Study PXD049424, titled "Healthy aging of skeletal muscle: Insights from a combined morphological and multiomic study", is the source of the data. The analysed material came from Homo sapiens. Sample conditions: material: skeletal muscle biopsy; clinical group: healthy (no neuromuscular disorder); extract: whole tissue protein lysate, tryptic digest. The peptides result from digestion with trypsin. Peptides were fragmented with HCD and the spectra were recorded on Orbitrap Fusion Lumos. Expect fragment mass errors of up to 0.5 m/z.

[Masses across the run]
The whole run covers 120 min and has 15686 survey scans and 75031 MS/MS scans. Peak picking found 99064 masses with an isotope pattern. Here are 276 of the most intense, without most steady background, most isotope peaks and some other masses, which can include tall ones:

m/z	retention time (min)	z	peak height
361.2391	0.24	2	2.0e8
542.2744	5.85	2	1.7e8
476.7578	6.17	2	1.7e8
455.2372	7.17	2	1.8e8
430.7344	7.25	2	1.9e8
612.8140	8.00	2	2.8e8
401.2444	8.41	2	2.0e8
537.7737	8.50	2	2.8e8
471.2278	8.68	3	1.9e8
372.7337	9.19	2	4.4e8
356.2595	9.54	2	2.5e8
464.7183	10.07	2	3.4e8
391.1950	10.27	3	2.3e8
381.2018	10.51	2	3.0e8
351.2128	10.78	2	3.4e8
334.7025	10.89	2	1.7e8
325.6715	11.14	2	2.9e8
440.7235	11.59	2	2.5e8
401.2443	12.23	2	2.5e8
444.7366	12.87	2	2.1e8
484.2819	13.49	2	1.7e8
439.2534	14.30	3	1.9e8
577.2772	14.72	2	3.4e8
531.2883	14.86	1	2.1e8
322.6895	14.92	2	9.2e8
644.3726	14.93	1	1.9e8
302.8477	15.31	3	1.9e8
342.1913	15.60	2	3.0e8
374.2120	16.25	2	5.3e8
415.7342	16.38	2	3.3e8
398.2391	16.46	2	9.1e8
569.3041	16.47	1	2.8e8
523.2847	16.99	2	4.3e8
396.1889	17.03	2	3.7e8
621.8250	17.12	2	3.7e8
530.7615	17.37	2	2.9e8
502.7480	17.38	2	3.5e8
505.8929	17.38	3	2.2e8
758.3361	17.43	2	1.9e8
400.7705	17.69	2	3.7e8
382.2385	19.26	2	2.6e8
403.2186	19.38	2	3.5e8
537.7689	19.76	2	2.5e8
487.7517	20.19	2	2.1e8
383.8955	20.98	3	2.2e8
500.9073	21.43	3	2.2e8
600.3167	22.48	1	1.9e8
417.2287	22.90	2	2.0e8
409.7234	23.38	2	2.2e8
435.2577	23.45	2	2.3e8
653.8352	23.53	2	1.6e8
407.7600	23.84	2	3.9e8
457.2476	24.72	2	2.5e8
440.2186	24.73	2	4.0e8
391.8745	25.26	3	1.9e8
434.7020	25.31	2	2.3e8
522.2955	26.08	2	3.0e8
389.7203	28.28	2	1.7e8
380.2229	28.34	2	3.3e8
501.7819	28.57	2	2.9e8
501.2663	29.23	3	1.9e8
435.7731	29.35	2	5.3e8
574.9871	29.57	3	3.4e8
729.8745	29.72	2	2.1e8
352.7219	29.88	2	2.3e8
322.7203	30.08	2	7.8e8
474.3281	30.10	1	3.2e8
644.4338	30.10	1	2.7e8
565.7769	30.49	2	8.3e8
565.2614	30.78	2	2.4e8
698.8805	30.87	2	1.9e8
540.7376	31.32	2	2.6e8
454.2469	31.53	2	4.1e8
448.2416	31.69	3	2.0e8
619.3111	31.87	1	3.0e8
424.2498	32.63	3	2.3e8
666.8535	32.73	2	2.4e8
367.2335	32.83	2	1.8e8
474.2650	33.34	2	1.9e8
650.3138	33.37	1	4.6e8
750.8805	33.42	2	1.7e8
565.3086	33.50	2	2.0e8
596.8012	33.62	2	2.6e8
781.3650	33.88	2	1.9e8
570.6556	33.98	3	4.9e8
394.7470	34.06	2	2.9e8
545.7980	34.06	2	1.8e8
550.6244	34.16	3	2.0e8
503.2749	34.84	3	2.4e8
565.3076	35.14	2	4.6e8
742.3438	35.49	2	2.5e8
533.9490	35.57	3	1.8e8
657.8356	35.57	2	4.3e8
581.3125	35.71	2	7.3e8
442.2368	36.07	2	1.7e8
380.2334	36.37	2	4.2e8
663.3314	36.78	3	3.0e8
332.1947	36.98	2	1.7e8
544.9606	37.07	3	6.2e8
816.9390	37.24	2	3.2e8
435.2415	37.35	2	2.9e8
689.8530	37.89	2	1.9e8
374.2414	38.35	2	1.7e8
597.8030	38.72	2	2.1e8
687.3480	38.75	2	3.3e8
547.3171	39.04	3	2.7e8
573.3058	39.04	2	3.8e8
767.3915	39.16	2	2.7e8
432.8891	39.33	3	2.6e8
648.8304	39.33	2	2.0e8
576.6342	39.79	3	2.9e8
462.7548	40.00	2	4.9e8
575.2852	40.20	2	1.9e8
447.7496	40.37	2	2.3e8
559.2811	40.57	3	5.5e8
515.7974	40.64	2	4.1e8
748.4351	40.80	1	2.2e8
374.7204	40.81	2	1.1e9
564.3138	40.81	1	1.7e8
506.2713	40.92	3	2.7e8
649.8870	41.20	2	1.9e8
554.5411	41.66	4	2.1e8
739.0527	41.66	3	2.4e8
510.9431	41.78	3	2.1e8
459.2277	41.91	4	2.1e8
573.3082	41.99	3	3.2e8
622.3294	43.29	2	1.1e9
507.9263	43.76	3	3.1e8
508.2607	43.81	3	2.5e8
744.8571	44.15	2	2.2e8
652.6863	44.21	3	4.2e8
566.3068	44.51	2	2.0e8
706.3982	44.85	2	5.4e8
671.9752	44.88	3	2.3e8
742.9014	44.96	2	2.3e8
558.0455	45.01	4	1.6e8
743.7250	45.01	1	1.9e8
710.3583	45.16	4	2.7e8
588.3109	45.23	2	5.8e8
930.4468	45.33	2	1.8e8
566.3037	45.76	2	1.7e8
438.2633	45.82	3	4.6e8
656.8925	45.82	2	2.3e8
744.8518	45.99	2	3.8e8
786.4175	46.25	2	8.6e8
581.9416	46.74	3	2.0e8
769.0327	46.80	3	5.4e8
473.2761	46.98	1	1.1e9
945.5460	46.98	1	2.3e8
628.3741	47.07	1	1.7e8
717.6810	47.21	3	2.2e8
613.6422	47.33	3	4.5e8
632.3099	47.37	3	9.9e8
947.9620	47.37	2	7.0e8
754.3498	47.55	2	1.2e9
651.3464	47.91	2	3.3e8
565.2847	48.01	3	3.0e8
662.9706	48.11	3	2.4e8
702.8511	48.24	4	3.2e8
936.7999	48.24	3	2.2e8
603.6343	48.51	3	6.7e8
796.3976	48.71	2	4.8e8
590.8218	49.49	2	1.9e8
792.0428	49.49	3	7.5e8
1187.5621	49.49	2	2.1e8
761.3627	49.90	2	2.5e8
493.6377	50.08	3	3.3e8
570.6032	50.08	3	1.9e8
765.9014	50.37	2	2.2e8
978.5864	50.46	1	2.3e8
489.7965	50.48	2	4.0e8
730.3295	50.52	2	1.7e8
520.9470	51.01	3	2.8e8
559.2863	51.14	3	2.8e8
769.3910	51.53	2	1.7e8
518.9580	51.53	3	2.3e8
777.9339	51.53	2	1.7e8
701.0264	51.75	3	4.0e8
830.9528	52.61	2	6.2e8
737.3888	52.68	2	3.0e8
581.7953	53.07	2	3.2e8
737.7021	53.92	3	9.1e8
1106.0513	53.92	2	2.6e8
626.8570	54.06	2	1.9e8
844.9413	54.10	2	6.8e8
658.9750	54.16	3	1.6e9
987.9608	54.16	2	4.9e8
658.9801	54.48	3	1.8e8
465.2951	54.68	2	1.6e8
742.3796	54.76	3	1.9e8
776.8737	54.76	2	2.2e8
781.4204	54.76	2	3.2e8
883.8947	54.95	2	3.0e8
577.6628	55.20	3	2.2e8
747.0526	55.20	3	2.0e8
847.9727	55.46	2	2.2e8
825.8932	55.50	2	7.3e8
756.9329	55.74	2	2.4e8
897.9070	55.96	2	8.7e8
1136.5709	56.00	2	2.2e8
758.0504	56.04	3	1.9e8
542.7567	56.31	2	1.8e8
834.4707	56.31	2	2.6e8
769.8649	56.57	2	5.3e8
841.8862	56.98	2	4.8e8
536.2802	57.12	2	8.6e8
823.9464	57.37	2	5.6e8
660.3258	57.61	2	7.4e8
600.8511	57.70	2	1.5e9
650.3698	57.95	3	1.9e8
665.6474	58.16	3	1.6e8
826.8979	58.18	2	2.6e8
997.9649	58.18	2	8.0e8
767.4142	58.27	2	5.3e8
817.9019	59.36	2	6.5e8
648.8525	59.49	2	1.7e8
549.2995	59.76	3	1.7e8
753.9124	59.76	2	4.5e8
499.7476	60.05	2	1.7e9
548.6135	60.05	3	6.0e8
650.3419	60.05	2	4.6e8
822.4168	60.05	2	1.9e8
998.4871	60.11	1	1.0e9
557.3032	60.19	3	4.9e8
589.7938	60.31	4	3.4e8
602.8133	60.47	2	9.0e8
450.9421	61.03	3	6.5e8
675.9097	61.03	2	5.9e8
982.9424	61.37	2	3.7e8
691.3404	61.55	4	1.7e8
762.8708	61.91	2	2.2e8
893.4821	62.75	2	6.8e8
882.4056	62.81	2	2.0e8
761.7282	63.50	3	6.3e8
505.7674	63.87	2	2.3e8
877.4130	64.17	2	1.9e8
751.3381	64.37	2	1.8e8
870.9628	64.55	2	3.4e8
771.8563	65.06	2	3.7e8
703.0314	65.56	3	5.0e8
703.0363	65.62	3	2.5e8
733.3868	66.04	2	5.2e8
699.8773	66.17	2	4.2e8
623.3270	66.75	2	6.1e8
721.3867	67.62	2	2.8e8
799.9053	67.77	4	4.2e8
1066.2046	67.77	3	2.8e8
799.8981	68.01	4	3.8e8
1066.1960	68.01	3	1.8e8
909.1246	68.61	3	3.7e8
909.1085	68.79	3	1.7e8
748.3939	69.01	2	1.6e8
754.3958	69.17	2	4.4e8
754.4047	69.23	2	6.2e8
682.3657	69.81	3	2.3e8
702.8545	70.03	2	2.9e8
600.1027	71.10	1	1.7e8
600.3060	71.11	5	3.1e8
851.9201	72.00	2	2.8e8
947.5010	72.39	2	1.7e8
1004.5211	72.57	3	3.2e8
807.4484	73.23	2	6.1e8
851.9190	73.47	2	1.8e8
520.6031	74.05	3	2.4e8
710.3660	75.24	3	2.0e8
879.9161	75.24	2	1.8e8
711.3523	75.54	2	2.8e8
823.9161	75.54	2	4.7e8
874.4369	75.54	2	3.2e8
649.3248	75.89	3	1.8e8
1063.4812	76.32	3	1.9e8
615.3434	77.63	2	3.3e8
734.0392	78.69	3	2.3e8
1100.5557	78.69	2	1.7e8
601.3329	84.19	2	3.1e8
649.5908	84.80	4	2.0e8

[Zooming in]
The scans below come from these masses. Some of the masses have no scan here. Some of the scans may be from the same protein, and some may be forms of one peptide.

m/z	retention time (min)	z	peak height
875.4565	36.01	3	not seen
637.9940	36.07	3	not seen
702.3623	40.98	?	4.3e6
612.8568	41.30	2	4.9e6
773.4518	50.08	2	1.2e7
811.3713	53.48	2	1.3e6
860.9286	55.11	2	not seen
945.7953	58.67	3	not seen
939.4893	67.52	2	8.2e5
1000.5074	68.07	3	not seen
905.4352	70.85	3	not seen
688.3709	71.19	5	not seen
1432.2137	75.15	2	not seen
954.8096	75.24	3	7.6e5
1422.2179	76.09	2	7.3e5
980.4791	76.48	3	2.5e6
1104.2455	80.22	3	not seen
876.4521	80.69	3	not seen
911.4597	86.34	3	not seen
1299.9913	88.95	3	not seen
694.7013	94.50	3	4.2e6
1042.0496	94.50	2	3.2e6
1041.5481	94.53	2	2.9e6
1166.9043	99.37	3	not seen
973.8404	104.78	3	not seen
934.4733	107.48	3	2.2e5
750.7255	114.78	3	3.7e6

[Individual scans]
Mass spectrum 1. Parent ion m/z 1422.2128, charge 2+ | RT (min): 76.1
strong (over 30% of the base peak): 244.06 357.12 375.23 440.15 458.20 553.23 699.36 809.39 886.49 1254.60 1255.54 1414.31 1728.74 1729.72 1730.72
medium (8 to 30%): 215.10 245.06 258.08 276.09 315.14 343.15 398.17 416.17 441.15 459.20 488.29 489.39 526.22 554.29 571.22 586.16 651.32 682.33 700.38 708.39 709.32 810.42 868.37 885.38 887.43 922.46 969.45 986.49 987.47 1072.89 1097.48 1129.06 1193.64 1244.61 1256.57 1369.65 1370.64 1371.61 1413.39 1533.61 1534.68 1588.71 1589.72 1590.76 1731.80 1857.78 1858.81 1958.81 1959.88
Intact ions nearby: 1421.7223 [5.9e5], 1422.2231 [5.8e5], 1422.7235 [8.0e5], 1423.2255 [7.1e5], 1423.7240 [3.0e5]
Ion assignments: -
Plausible peptides: none found

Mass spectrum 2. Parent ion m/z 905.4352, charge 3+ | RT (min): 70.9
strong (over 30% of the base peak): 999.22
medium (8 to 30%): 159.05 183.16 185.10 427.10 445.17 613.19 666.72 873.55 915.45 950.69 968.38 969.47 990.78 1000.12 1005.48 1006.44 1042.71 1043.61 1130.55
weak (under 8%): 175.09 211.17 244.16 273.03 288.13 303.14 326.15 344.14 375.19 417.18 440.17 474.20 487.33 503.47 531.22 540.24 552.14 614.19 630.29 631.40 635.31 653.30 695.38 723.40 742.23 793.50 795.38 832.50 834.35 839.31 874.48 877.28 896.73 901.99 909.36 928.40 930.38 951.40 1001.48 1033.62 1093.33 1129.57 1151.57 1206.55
Ion assignments:
ion	m/z
imm W	159.05
y1	175.09
y2	303.14
b3-H2O	326.15
b3	344.14
b4-H2O	427.10
b4	445.17
y4	531.22
b5-H2O	613.19
b5-H2O isotope	614.19
y5	630.29
b5	631.40
y18+++ or y11++	666.72
y6	793.50
y16++	901.99
y7	930.38
y17++	950.69
y18++	999.22
y19++	1042.71
y9	1130.55
b22++	1206.55
Plausible peptides:
1) C(+39.99)SLTWSPPLQDGGSDISHYVVEKR (confidence 70%)
2) something else (confidence 30%)
From: Titin (TTN, Q8WZ42), if the peptide is right

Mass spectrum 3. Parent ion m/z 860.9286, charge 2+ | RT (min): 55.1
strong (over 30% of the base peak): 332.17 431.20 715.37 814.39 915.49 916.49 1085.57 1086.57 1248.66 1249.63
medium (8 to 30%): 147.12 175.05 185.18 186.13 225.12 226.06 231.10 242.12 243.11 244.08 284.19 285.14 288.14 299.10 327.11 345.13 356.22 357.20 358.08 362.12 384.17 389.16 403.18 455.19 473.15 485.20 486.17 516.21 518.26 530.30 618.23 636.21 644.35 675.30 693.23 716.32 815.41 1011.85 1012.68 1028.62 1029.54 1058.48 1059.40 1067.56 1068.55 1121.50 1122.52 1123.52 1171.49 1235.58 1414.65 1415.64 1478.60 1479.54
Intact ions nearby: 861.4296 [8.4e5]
Ion assignments:
ion	m/z
y1	147.12
b2	231.10
b3	288.14
b4-H2O	327.11
y3	332.17
b4	345.13
y4	431.20
b5-H2O	455.19
b5	473.15
y5	530.30
b6-H2O	618.23
b6	636.21
y6	644.35
b7-H2O	675.30
b7	693.23
y7	715.37
y7 isotope	716.32
y8	814.39
y8 isotope	815.41
y9	915.49
y9 isotope	916.49
y10	1028.62
y10 isotope	1029.54
y11-H2O	1067.56
y11	1085.57
y11 isotope	1086.57
y12	1248.66
y12 isotope	1249.63
Plausible peptides:
1) DDGGQYGITVANVVGQK (confidence 99%)
From: Titin (TTN, Q8WZ42)

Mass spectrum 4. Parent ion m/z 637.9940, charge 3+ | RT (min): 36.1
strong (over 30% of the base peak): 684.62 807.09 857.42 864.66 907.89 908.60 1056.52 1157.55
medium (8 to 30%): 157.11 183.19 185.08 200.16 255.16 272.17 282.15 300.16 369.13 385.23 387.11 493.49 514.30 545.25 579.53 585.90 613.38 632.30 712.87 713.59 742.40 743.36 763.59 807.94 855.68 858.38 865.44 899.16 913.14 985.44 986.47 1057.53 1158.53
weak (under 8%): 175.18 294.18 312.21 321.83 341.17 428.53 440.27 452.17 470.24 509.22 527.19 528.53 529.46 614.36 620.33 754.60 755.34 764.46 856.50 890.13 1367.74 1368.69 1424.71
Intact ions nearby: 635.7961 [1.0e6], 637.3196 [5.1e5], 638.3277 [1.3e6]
Ion assignments:
ion	m/z
a2 or y1-H2O	157.11
y1	175.18
b2	185.08
y2-NH3	255.16
y2	272.17
b3-H2O	282.15
b3	300.16
b4-H2O	369.13
y3	385.23
b4	387.11
y8++	493.49
y14+++	509.22
y4	514.30
b6-H2O	527.19
b6	545.25
y10++	579.53
b12++	585.90
y5	613.38
y5 isotope	614.36
p-H2O+++	632.30
y12++	684.62
y13++	712.87
y6	742.40
y6 isotope	743.36
y14-H2O++	754.60
b8	755.34
y14++	763.59
y15++	807.09
y7	857.42
y7 isotope	858.38
y16++	864.66
y17-H2O++	899.16
y17++	907.89
y8	985.44
y8 isotope	986.47
y9	1056.52
y9 isotope	1057.53
y10	1157.55
y10 isotope	1158.53
y12	1367.74
y12 isotope	1368.69
y13	1424.71
Plausible peptides:
1) PSDSTGPITAKDEVELPR (confidence 99%)
From: Titin (TTN, Q8WZ42)

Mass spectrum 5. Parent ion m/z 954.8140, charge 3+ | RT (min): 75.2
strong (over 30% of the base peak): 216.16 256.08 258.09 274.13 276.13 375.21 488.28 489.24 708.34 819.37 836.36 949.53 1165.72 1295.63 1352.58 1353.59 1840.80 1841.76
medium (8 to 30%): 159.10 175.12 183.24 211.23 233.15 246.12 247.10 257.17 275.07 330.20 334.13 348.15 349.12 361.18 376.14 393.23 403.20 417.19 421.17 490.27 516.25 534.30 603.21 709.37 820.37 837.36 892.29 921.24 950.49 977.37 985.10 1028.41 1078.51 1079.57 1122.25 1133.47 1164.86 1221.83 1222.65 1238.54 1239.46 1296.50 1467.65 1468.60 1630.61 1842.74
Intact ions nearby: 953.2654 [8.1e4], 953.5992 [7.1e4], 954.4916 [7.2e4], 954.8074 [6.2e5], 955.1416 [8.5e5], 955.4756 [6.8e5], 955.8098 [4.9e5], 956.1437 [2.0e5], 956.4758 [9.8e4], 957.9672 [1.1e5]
Ion assignments:
ion	m/z
imm W	159.10
b2	175.12
b4++	211.23
a3	246.12
b3-H2O	256.08
y2-H2O	258.09
b3	274.13
y2	276.13
y3	375.21
y3 isotope	376.14
a4	393.23
b4-H2O	403.20
b4	421.17
y4	488.28
b5-H2O	516.25
b5	534.30
b6-H2O	603.21
y6	708.34
y6 isotope	709.37
y7-NH3	819.37
y7-NH3 isotope	820.37
y7	836.36
y7 isotope	837.36
y16++	921.24
y8	949.53
y8 isotope	950.49
y17++	985.10
y18++	1028.41
y9	1078.51
y9 isotope	1079.57
y20++	1164.86
y21++	1221.83
y10	1238.54
y10 isotope	1239.46
y11	1295.63
y11 isotope	1296.50
y12	1352.58
y12 isotope	1353.59
y13	1467.65
y13 isotope	1468.60
y14	1630.61
y16	1840.80
y16 isotope	1841.76
Plausible peptides:
1) SSVFLSWSKPIYDGGC(+57.02)EIQGYIVEK (confidence 90%)
From: Titin (TTN, Q8WZ42)

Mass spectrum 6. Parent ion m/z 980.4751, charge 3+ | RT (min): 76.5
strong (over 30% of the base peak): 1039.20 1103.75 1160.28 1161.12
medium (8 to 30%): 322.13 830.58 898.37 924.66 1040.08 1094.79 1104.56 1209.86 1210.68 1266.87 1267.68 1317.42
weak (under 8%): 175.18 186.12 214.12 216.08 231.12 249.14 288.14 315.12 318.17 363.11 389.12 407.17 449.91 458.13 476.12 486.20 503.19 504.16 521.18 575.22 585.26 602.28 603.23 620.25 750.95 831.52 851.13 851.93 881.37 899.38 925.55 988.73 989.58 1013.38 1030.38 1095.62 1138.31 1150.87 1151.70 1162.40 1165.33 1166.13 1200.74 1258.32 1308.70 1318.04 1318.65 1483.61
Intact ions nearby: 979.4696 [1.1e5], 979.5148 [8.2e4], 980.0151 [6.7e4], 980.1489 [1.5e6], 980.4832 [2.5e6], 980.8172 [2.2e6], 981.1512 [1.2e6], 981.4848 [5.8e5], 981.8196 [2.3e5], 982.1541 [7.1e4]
Ion assignments:
ion	m/z
y1	175.18
b3-H2O	288.14
y2	322.13
b4-H2O	389.12
b4	407.17
y6++	449.91
b5-H2O	503.19
b5-NH3	504.16
b5	521.18
b6-H2O	602.28
b6-NH3	603.23
b6	620.25
y12++	750.95
y14++	851.13
y6-NH3	881.37
y6	898.37
y6 isotope	899.38
y15++	924.66
y16++	988.73
y7	1013.38
y17++	1039.20
y18-H2O++ or y18-NH3++	1094.79
y18++	1103.75
y19++	1160.28
y20++	1209.86
y21++	1266.87
y22++	1317.42
Plausible peptides:
1) ASFTNVIETQFTVSGLTEDQRYEFR picked at isotope +1 (confidence 45%)
2) ASFTNVIETQ(+0.98)FTVSGLTEDQRYEFR (confidence 40%)
3) something else (confidence 15%)
The extra dalton could be deamidation or an isotope peak.
From: Titin (TTN, Q8WZ42)

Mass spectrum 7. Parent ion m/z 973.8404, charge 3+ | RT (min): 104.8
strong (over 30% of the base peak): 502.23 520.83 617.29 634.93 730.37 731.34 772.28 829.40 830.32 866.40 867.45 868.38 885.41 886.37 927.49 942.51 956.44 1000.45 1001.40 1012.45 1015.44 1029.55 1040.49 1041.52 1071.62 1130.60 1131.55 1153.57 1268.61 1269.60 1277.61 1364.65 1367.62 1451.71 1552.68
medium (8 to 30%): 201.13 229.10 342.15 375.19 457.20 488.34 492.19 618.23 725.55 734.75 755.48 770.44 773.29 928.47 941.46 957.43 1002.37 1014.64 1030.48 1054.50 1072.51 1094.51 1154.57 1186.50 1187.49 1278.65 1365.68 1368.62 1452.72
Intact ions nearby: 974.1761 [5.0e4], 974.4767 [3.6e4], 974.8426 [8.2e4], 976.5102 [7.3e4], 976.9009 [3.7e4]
Ion assignments:
ion	m/z
b4++	201.13
y4	502.23
b10++	520.83
y5	617.29
y5 isotope	618.23
b12++	634.93
y6	730.37
y6 isotope	731.34
b14++	734.75
y7	829.40
y7 isotope	830.32
b9	927.49
b9 isotope	928.47
y8	942.51
y9	1029.55
y9 isotope	1030.48
b10	1040.49
b10 isotope	1041.52
y10	1130.60
y10 isotope	1131.55
b11	1153.57
b11 isotope	1154.57
b12	1268.61
b12 isotope	1269.60
y11	1277.61
y11 isotope	1278.65
y12	1364.65
y12 isotope	1365.68
b13	1367.62
b13 isotope	1368.62
y13	1451.71
y13 isotope	1452.72
y14	1552.68
Plausible peptides:
1) VDGEIRDAAIIDVTSSFTSLVLDNVNR (confidence 99%)
From: Titin (TTN, Q8WZ42)

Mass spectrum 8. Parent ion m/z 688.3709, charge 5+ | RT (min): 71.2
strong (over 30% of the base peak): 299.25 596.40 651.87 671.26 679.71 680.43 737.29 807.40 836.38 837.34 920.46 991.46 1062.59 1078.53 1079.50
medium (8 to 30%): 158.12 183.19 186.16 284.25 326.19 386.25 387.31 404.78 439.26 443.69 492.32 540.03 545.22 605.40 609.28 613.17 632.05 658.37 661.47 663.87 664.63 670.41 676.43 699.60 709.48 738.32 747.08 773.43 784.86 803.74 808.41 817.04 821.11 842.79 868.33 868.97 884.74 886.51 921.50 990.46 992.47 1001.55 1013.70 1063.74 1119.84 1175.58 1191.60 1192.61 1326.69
Ion assignments:
ion	m/z
a5	386.25
y4	545.22
y5	658.37
y11++	663.87
y12++	699.60
b8	737.29
b8 isotope	738.32
y19+++	747.08
y6	773.43
y21+++	817.04
b9 or b17++	836.38
y23+++ or y7-H2O	868.33
y15++	884.74
y7	886.51
b11	990.46
y8	1001.55
y17++	1013.70
y19++	1119.84
y11	1326.69
Plausible peptides:
1) AGVGEHADVPGPIIVEEKLEAPDIDLDLELRK (confidence 90%)
From: Titin (TTN, Q8WZ42)

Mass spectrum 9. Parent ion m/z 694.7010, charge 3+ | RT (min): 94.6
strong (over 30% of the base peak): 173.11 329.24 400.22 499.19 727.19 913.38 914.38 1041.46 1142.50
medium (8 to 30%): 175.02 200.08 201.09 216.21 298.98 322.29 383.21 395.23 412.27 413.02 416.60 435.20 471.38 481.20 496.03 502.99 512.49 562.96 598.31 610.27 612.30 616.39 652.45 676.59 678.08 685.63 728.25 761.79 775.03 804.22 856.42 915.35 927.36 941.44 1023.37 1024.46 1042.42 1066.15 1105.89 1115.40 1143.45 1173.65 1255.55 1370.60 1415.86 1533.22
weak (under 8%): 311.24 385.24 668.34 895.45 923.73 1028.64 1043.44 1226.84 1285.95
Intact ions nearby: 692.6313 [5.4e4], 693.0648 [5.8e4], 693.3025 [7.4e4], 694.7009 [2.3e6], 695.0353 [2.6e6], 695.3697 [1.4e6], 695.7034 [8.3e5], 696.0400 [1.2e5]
Ion assignments:
ion	m/z
a2	173.11
y1	175.02
b3-H2O	311.24
b3	329.24
b4-NH3	383.21
b4	400.22
y3	435.20
b5-H2O	481.20
b5	499.19
y9-H2O++	562.96
y4	598.31
b6	612.30
y11++	685.63
y5	727.19
y5 isotope	728.25
y6	856.42
y7-H2O	895.45
y7	913.38
y7 isotope	914.38
y16++	941.44
y8-H2O	1023.37
y8-NH3	1024.46
y8	1041.46
y8 isotope	1042.42
y9	1142.50
y9 isotope	1143.45
y10	1255.55
Plausible peptides:
1) SLQAVITNLTQGEEYLFR (confidence 99%)
From: Titin (TTN, Q8WZ42)

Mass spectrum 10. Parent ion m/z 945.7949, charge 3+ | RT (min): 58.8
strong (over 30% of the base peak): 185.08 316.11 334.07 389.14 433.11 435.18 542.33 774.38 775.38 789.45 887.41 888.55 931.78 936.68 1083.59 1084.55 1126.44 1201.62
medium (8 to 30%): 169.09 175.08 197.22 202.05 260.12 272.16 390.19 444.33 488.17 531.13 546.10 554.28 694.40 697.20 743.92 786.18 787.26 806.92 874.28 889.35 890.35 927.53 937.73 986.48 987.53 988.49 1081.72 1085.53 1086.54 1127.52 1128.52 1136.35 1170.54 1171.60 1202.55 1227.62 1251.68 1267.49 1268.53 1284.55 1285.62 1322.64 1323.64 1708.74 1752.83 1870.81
Ion assignments:
ion	m/z
y1	175.08
b2-H2O	185.08
b3-H2O	316.11
b3	334.07
b4	433.11
y7++	444.33
y9++	542.33
b5	546.10
y4	554.28
y6	774.38
y6 isotope	775.38
y15++	806.92
y7	887.41
y7 isotope	888.55
y8	986.48
y8 isotope	987.53
y18++	988.49
y19++	1081.72
y9	1083.59
y9 isotope	1084.55
b9	1126.44
b9 isotope	1127.52
y10	1170.54
y11	1227.62
y22++	1251.68
y12	1284.55
y12 isotope	1285.62
b11	1322.64
b11 isotope	1323.64
b16	1752.83
Plausible peptides:
1) DSMVIQWHEPVNN(+0.98)GGSPVIGYHLER (confidence 45%)
2) DSMVIQWHEPVNNGGSPVIGYHLER picked at isotope +1 (confidence 30%)
3) DSMVIQWHEPVN(+0.98)NGGSPVIGYHLER (confidence 10%)
4) something else (confidence 15%)
From: Titin (TTN, Q8WZ42)

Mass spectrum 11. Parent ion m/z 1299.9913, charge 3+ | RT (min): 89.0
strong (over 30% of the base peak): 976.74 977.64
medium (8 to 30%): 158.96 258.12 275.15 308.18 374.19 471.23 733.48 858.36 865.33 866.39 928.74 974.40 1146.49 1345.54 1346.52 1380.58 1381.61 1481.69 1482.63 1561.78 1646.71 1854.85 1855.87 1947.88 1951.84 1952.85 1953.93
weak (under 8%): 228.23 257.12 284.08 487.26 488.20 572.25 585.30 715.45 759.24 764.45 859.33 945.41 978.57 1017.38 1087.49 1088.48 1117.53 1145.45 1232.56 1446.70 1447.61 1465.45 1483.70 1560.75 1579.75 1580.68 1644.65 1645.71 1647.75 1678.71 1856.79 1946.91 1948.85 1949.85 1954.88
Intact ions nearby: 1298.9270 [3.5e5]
Ion assignments:
ion	m/z
imm W	158.96
y2-H2O	257.12
y2-NH3	258.12
y2	275.15
y3	374.19
y4	487.26
b7	759.24
y6	764.45
b8	858.36
b8 isotope	859.33
y7	865.33
b9	945.41
b18++	974.40
y17++	976.74
b11	1145.45
b12	1232.56
b13	1345.54
b13 isotope	1346.52
y12	1380.58
b14	1446.70
b14 isotope	1447.61
y13	1481.69
y28-NH3++ or y28-H2O++	1561.78
y14	1644.65
y14 isotope	1645.71
b16	1646.71
b16 isotope	1647.75
y16	1854.85
y16 isotope	1855.87
b18	1946.91
b18 isotope	1947.88
y17	1951.84
Plausible peptides:
1) GPVKFDDVSAESITLSWNPPLYTGGC(+57.02)QITNYIVQK (confidence 90%)
From: Titin (TTN, Q8WZ42)

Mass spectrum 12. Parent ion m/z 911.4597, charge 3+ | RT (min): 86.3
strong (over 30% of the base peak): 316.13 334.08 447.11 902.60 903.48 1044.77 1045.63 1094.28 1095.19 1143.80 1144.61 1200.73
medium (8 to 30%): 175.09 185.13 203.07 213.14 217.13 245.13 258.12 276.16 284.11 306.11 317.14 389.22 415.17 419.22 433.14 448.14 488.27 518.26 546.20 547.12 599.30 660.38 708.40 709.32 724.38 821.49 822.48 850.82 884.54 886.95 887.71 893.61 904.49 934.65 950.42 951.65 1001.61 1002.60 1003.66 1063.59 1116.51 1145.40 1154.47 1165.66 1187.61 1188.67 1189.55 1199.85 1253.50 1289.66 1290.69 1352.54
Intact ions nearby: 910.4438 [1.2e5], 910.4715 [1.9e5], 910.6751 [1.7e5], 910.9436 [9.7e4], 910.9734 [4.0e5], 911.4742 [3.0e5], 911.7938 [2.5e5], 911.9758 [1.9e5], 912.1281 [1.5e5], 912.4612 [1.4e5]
Ion assignments:
ion	m/z
a2	175.09
b2-H2O	185.13
b2	203.07
y2-H2O	258.12
y2	276.16
a3	306.11
b3-H2O	316.13
b3	334.08
y3	389.22
a4	419.22
b4	447.11
b4 isotope	448.14
y4	488.27
a5	518.26
b5	546.20
b5 isotope	547.12
y6	708.40
y6 isotope	709.32
y7	821.49
y7 isotope	822.48
y17++	886.95
y8	934.65
y18++	951.65
y19++	1044.77
y9	1063.59
y20++	1094.28
b9	1116.51
y21++	1143.80
Plausible peptides:
1) DSMIVVWERPASD(-18.01)GGSEILGYVLEK (confidence 30%)
2) DSMIVVWERPASDGGS(-18.01)EILGYVLEK (confidence 25%)
3) DSMIVVWERPASDGGSE(-18.01)ILGYVLEK (confidence 15%)
4) DSMIVVWERPAS(-18.01)DGGSEILGYVLEK (confidence 15%)
These differ only in where the modification sits.
From: Titin (TTN, Q8WZ42)

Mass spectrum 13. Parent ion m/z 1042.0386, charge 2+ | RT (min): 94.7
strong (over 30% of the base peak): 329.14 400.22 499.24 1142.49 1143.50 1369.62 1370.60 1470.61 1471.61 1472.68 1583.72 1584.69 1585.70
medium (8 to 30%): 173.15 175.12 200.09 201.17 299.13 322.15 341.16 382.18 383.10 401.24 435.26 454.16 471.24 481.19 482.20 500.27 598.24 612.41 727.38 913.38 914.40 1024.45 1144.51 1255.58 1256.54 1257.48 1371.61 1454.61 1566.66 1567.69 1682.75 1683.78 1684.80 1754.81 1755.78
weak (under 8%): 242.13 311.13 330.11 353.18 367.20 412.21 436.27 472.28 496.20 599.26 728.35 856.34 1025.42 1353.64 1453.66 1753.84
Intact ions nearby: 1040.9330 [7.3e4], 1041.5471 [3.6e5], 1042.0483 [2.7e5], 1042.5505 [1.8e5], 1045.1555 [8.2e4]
Compared with scan 9, this peptide measures about 0.98 Da heavier. Recurring here: scan 9's b5, b6, y1, y3, y4, y5, y6 and y7.
Ion assignments:
ion	m/z
a2	173.15
y1	175.12
b3-H2O	311.13
y2	322.15
b3	329.14
b4-H2O	382.18
b4	400.22
b4 isotope	401.24
y3	435.26
a5	471.24
b5-H2O	481.19
b5	499.24
b5 isotope	500.27
y4	598.24
y4 isotope	599.26
b6	612.41
y5	727.38
y5 isotope	728.35
y6	856.34
y7	913.38
y7 isotope	914.40
y8-H2O or b10-NH3	1024.45
y9	1143.50
y9 isotope	1144.51
y10	1256.54
y10 isotope	1257.48
y11-NH3	1353.64
y11	1370.60
y11 isotope	1371.61
y12-H2O	1453.66
y12-NH3	1454.61
y12	1471.61
y12 isotope	1472.68
y13-H2O	1566.66
y13-NH3	1567.69
y13	1584.69
y13 isotope	1585.70
y14	1683.78
y14 isotope	1684.80
y15	1754.81
y15 isotope	1755.78
Plausible peptides:
1) SLQAVITNLTQ(+0.98)GEEYLFR (confidence 75%)
2) SLQAVITN(+0.98)LTQGEEYLFR (confidence 20%)
These differ only in where the modification sits.
From: Titin (TTN, Q8WZ42)

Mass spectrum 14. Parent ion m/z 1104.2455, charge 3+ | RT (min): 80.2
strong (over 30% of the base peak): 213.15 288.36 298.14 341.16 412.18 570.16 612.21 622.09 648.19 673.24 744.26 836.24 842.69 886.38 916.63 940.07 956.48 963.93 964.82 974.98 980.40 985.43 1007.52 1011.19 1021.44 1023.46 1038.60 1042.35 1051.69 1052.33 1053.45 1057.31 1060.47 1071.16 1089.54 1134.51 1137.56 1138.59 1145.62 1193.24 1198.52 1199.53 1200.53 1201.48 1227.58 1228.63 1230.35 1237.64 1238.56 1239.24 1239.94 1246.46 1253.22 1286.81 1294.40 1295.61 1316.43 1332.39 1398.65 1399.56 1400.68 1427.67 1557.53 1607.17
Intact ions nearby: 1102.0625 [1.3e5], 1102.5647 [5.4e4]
Ion assignments:
ion	m/z
y2	288.36
b7	622.09
b9 or b17++	836.24
b19++	956.48
b20++	1021.44
y10	1198.52
b13	1200.53
b13 isotope	1201.48
y22++	1237.64
y12	1398.65
Plausible peptides:
1) AGVGEHADVPGPIIVEEKLEAPDIDLDLELR picked at isotope +1 (confidence 25%)
2) something else (confidence 75%)
From: Titin (TTN, Q8WZ42), if the peptide is right

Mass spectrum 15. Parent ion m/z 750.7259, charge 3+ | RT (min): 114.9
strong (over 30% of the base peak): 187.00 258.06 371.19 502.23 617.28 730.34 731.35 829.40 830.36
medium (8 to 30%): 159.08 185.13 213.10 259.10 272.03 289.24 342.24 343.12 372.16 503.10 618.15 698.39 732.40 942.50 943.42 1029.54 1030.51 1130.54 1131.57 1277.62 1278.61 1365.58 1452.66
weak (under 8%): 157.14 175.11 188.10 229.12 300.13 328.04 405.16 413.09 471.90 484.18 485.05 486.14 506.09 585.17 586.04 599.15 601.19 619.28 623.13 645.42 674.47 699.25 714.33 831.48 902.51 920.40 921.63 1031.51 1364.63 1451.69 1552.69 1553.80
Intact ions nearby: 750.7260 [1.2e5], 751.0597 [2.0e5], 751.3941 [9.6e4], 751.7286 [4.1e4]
Against scan 7, the neutral mass is about 669.34 Da lighter. Recurring here: that scan's y7, y8, y9, y10, y11, y12, y13 and y14. Shifted by that mass: that scan's b9 to 258.06 (b3 here), b10 to 371.19 (b4 here), b13 to 698.39 (b7 here).
Ion assignments:
ion	m/z
y1-H2O	157.14
a2	159.08
y1	175.11
b2	187.00
b3	258.06
y2-NH3	272.03
y2	289.24
a4	343.12
b4	371.19
b4 isotope	372.16
y8++	471.90
y4	502.23
y4 isotope	503.10
y5	617.28
y5 isotope	618.15
b7	698.39
b7 isotope	699.25
y6	730.34
y6 isotope	731.35
y7	829.40
y7 isotope	830.36
y8	942.50
y9	1029.54
y9 isotope	1030.51
y10	1130.54
y10 isotope	1131.57
y11	1277.62
y11 isotope	1278.61
y12	1364.63
y13	1451.69
y13 isotope	1452.66
y14	1552.69
y14 isotope	1553.80
Plausible peptides:
1) DAAIIDVTSSFTSLVLDNVNR (confidence 99%)
From: Titin (TTN, Q8WZ42)

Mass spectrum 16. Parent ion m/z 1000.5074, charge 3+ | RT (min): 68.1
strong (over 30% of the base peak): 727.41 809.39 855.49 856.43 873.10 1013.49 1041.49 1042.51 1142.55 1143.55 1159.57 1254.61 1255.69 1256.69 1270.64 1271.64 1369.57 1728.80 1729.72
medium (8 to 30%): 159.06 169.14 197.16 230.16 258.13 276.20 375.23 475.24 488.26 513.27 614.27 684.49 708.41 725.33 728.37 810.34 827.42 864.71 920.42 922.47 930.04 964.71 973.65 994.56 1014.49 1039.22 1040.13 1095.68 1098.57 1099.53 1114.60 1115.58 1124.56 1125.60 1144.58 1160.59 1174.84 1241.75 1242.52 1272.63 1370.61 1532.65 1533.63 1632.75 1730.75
Ion assignments:
ion	m/z
imm W	159.06
y2-H2O	258.13
y2	276.20
y3	375.23
y4	488.26
b4	513.27
b5	614.27
b11++	684.49
y6	708.41
b6	727.41
b6 isotope	728.37
y7	809.39
y7 isotope	810.34
a7	827.42
b7	855.49
b7 isotope	856.43
y16++ or b14-NH3++	864.71
b14++	873.10
y8	922.47
b16++	930.04
b17++	973.65
a8	1013.49
b18++	1039.22
b8	1041.49
b8 isotope	1042.51
b19++	1095.68
a9	1114.60
b9-H2O	1124.56
b9	1142.55
b9 isotope	1143.55
b21++	1174.84
y12	1254.61
y12 isotope	1255.69
b10	1270.64
b10 isotope	1271.64
y13	1369.57
y13 isotope	1370.61
y14	1532.65
y14 isotope	1533.63
y16	1728.80
y16 isotope	1729.72
Plausible peptides:
1) RNEITLQWTKPVYDGGSMITGYIVEK picked at isotope +1 (confidence 80%)
2) something else (confidence 20%)
From: Titin (TTN, Q8WZ42), if the peptide is right

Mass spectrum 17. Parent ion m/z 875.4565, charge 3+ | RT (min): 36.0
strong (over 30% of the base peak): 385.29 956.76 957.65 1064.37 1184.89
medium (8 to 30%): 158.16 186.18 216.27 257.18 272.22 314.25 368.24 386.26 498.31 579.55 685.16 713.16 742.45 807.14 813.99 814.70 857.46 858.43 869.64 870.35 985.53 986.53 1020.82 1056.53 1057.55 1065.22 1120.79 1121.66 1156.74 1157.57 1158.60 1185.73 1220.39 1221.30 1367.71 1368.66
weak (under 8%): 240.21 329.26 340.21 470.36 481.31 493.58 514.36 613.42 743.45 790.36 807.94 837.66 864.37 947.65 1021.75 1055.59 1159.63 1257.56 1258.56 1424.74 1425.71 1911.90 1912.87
Against scan 4, this peptide measures about 712.39 Da heavier. Shared peaks include that scan's y8++, y10, y10++, y12, y13, y13++, y15++ and y16++. Shifted by that mass: that scan's b6 to 1257.56 (b14 here).
Ion assignments:
ion	m/z
a2 or y1-NH3	158.16
b2	186.18
b3-NH3	240.21
b3	257.18
y2	272.22
b4	314.25
y3-NH3 or b5-NH3	368.24
y3	385.29
y3 isotope	386.26
a6	470.36
b6-NH3	481.31
y8++	493.58
b6	498.31
y4	514.36
y10++	579.55
y5	613.42
y13++	713.16
y6	742.45
y6 isotope	743.45
y23+++	790.36
y15++	807.14
y24+++	813.99
y25+++	837.66
y7	857.46
y7 isotope	858.43
y16++	864.37
p-H2O+++	869.64
y18-H2O++	947.65
y18++	956.76
y8	985.53
y8 isotope	986.53
y19++	1020.82
y9 or b22++	1056.53
y20++	1064.37
y21++ or b23++	1120.79
y10	1157.57
y10 isotope	1158.60
y23++	1184.89
y24++	1220.39
b14	1257.56
b14 isotope	1258.56
y12	1367.71
y12 isotope	1368.66
y13	1424.74
y13 isotope	1425.71
y18	1911.90
y18 isotope	1912.87
Plausible peptides:
1) NAAGAISKPSDSTGPITAKDEVELPR (confidence 99%)
From: Titin (TTN, Q8WZ42)

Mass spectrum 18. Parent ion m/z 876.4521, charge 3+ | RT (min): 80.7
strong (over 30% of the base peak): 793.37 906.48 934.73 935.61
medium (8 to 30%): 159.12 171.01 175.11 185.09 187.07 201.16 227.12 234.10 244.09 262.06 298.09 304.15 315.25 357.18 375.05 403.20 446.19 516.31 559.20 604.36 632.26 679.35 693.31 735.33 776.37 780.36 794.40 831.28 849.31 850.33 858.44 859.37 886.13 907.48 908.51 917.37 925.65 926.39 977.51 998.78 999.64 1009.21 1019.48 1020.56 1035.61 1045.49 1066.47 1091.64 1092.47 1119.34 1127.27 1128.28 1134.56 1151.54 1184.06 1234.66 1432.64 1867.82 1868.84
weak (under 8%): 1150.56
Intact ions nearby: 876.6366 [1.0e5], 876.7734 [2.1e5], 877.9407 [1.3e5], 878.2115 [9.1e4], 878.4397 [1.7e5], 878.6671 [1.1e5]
Ion assignments:
ion	m/z
imm W	159.12
y1	175.11
a2	234.10
b2-H2O	244.09
b2	262.06
y2	304.15
b3-H2O	357.18
b3	375.05
y3	403.20
b4	446.19
y4	516.31
b5	632.26
y5	679.35
y6-NH3	776.37
y6	793.37
y6 isotope	794.40
y16++	886.13
y7	906.48
y17-H2O++	925.65
y17++	934.73
y18++	998.78
y8	1019.48
y19++	1091.64
y20++	1127.27
y9	1134.56
y21++	1184.06
y13	1432.64
y17	1867.82
y17 isotope	1868.84
Plausible peptides:
1) C(+57.02)TLAWKPPLQD(-18.01)GGSDIINYIVER (confidence 55%)
2) C(+57.02)TLAWKPPLQDGGS(-18.01)DIINYIVER (confidence 20%)
3) C(+57.02)TLAWKPPLQDGGSD(-18.01)IINYIVER (confidence 5%)
4) something else (confidence 20%)
These differ only in where the modification sits.
From: Titin (TTN, Q8WZ42)

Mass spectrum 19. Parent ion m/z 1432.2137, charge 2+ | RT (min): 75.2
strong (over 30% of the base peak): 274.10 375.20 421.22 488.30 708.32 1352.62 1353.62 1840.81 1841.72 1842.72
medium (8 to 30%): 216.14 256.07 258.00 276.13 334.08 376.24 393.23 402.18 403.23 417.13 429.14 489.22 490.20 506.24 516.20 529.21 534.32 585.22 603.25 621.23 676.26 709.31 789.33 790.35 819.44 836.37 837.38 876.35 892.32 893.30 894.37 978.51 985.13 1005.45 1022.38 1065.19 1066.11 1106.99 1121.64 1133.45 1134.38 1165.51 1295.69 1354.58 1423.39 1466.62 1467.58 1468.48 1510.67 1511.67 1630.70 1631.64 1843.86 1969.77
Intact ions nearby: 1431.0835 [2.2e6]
Ion assignments:
ion	m/z
b3-H2O	256.07
b3	274.10
y2	276.13
y3	375.20
a4	393.23
b4	421.22
y4	488.30
a5	506.24
b5-H2O	516.20
b5	534.32
b6-H2O	603.25
b6	621.23
y6	708.32
y6 isotope	709.31
b7-H2O	789.33
b7-H2O isotope	790.35
y7-NH3	819.44
y7	836.37
b8-H2O	876.35
b8	894.37
y17++	985.13
b9-NH3	1005.45
b9	1022.38
y19++	1121.64
y20++	1165.51
y11	1295.69
y12	1352.62
y13	1467.58
y13 isotope	1468.48
b13	1510.67
y14	1630.70
y14 isotope	1631.64
y16	1840.81
Plausible peptides:
1) SSVFLSWSKPIYDGGC(+57.02)EIQGYIVEK picked at isotope +1 (confidence 98%)
From: Titin (TTN, Q8WZ42)

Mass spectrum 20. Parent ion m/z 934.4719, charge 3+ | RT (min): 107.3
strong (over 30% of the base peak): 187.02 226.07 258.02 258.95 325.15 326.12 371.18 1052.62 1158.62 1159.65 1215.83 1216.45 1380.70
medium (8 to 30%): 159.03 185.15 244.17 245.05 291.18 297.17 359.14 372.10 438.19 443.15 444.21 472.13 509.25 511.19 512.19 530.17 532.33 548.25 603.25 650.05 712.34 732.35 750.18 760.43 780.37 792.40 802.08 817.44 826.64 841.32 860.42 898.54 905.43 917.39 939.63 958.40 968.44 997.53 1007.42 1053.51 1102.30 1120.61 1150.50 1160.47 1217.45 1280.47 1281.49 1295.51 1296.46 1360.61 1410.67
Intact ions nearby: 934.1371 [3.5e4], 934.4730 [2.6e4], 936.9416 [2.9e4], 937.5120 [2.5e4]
Against scan 15, this peptide measures about 551.24 Da heavier. Shared peaks include that scan's b2, b3 and b4. Shifted by that mass: that scan's y4 to 1053.51 (y9 here), y6 to 1281.49 (y11 here), y7 to 1380.70 (y12 here).
Ion assignments:
ion	m/z
a2	159.03
b2	187.02
b3	258.02
y3	291.18
b4	371.18
b16++	817.44
y15++	841.32
y17++	958.40
y19++	1052.62
y9	1053.51
y20++	1102.30
b11	1120.61
y10-H2O or y21-H2O++	1150.50
y21++	1159.65
y22++	1215.83
y11	1281.49
y12	1380.70
Plausible peptides:
1) DAAIIDVTSSFTSLVLDNVN(+0.98)RYDSGK (confidence 55%)
2) DAAIIDVTSSFTSLVLDN(+0.98)VNRYDSGK (confidence 35%)
These differ only in where the modification sits.
From: Titin (TTN, Q8WZ42)

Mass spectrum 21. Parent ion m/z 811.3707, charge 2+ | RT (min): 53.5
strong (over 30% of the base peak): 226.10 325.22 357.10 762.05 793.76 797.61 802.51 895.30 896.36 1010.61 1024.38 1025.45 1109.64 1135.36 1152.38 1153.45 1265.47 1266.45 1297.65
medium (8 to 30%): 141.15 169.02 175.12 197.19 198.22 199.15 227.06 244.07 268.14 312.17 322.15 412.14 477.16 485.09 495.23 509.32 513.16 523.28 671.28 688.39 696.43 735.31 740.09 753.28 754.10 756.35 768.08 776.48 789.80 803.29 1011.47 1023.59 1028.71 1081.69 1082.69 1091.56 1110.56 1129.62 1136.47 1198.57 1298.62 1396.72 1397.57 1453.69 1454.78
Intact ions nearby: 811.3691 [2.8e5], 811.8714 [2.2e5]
Ion assignments:
ion	m/z
y1	175.12
y2	322.15
b3	357.10
y3	485.09
y8++	513.16
y11-H2O++	688.39
y5	735.31
a7	756.35
p-H2O++	802.51
y7	895.30
y7 isotope	896.36
y8	1024.38
y8 isotope	1025.45
y9-NH3	1135.36
y9-NH3 isotope	1136.47
y9	1152.38
y9 isotope	1153.45
y10	1265.47
y10 isotope	1266.45
Plausible peptides:
1) IDQLQEGCSYYFR (confidence 99%)
From: Titin (TTN, Q8WZ42)

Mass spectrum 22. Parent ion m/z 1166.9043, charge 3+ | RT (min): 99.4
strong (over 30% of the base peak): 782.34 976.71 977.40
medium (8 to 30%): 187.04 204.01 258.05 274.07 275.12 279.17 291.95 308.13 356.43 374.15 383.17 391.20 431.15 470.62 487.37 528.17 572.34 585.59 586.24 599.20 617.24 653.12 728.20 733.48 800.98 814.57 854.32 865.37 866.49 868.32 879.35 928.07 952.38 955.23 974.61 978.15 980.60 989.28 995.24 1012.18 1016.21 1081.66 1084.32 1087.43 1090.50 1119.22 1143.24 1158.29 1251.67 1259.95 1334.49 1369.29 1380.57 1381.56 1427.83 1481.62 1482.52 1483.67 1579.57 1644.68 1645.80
Ion assignments:
ion	m/z
y2-NH3	258.05
y2	275.12
y3	374.15
a4	431.15
y4	487.37
b5-H2O	528.17
b6-H2O	599.20
b6	617.24
b7-H2O	728.20
y7	865.37
y7 isotope	866.49
y15++	879.35
y16++ or b17++	928.07
y17++	976.71
y12	1380.57
y13	1481.62
y13 isotope	1482.52
y14 or b15	1644.68
Plausible peptides:
1) FD(-18.01)DVSAESITLSWNPPLYTGGC(+57.02)QITNYIVQK (confidence 15%)
2) FDD(-18.01)VSAESITLSWNPPLYTGGC(+57.02)QITNYIVQK (confidence 15%)
3) FDDVS(-18.01)AESITLSWNPPLYTGGC(+57.02)QITNYIVQK (confidence 5%)
4) something else (confidence 65%)
These differ only in where the modification sits.
From: Titin (TTN, Q8WZ42), if the peptide is right

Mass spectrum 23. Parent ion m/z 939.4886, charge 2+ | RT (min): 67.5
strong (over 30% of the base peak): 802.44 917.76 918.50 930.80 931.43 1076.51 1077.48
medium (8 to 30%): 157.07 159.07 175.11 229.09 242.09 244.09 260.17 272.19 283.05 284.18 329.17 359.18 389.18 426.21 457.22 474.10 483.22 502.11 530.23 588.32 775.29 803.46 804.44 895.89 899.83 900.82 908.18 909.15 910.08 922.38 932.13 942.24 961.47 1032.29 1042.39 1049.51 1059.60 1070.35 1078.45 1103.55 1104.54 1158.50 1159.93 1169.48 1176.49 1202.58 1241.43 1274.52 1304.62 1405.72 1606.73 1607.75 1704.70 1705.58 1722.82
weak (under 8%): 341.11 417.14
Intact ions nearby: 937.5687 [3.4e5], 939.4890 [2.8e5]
Ion assignments:
ion	m/z
y1-H2O	157.07
imm W	159.07
y1	175.11
y2-NH3	229.09
a2	244.09
b2	272.19
b4-NH3	457.22
b4	474.10
b10++	588.32
b7	775.29
y8	802.44
y8 isotope	803.46
p-H2O++	930.80
p-NH3++	931.43
b8	961.47
b9	1076.51
y10	1103.55
y10 isotope	1104.54
b10-NH3	1158.50
y11	1202.58
b11	1274.52
y15	1606.73
y15 isotope	1607.75
Plausible peptides:
1) RDTTTTVWDVVSATVAR (confidence 99%)
From: Titin (TTN, Q8WZ42)

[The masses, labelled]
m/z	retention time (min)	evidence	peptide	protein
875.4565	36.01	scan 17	NAAGAISKPSDSTGPITAKDEVELPR	TTN
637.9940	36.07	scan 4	PSDSTGPITAKDEVELPR	TTN
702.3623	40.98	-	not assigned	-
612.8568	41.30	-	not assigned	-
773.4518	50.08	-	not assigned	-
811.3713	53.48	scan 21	IDQLQEGCSYYFR	TTN
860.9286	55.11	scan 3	DDGGQYGITVANVVGQK	TTN
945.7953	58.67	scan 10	DSMVIQWHEPVNN(+0.98)GGSPVIGYHLER (modification uncertain)	TTN
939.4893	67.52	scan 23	RDTTTTVWDVVSATVAR	TTN
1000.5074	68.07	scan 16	RNEITLQWTKPVYDGGSMITGYIVEK picked at isotope +1 (uncertain)	TTN, if the peptide is right
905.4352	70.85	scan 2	C(+39.99)SLTWSPPLQDGGSDISHYVVEKR (uncertain)	TTN, if the peptide is right
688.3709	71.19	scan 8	AGVGEHADVPGPIIVEEKLEAPDIDLDLELRK	TTN
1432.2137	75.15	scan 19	SSVFLSWSKPIYDGGC(+57.02)EIQGYIVEK picked at isotope +1	TTN
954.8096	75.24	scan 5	SSVFLSWSKPIYDGGC(+57.02)EIQGYIVEK	TTN
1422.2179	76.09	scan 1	not assigned	-
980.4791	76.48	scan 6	ASFTNVIETQFTVSGLTEDQRYEFR picked at isotope +1 (uncertain)	TTN
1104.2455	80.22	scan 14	AGVGEHADVPGPIIVEEKLEAPDIDLDLELR picked at isotope +1 (only a guess)	TTN, if the peptide is right
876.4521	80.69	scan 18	C(+57.02)TLAWKPPLQD(-18.01)GGSDIINYIVER (site uncertain)	TTN
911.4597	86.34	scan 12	DSMIVVWERPASD(-18.01)GGSEILGYVLEK (site uncertain)	TTN
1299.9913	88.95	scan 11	GPVKFDDVSAESITLSWNPPLYTGGC(+57.02)QITNYIVQK	TTN
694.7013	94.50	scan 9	SLQAVITNLTQGEEYLFR	TTN
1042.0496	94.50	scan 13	SLQAVITNLTQ(+0.98)GEEYLFR (site uncertain)	TTN
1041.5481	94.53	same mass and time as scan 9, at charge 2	SLQAVITNLTQGEEYLFR	TTN
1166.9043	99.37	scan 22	FD(-18.01)DVSAESITLSWNPPLYTGGC(+57.02)QITNYIVQK (only a guess)	TTN, if the peptide is right
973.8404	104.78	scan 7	VDGEIRDAAIIDVTSSFTSLVLDNVNR	TTN
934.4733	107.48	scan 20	DAAIIDVTSSFTSLVLDNVN(+0.98)RYDSGK (site uncertain)	TTN
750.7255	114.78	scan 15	DAAIIDVTSSFTSLVLDNVNR	TTN

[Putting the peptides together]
- Scans 3, 4, 5, 6, 7, 8, 9, 10, 11, 12, 13, 15, 17, 18, 19, 20, 21 and 23: 16 peptides of Titin (TTN, Q8WZ42). These scans cover residues 23581-23603, 23678-23702, 23779-23803, 23846-23877, 23906-23937, 24021-24033, 24112-24129, 24222-24238, 24255-24306, 24364-24388, 24497-24521 and 24526-24551 of its 34350 residues. Scans 2, 14, 16 and 22 may belong here too.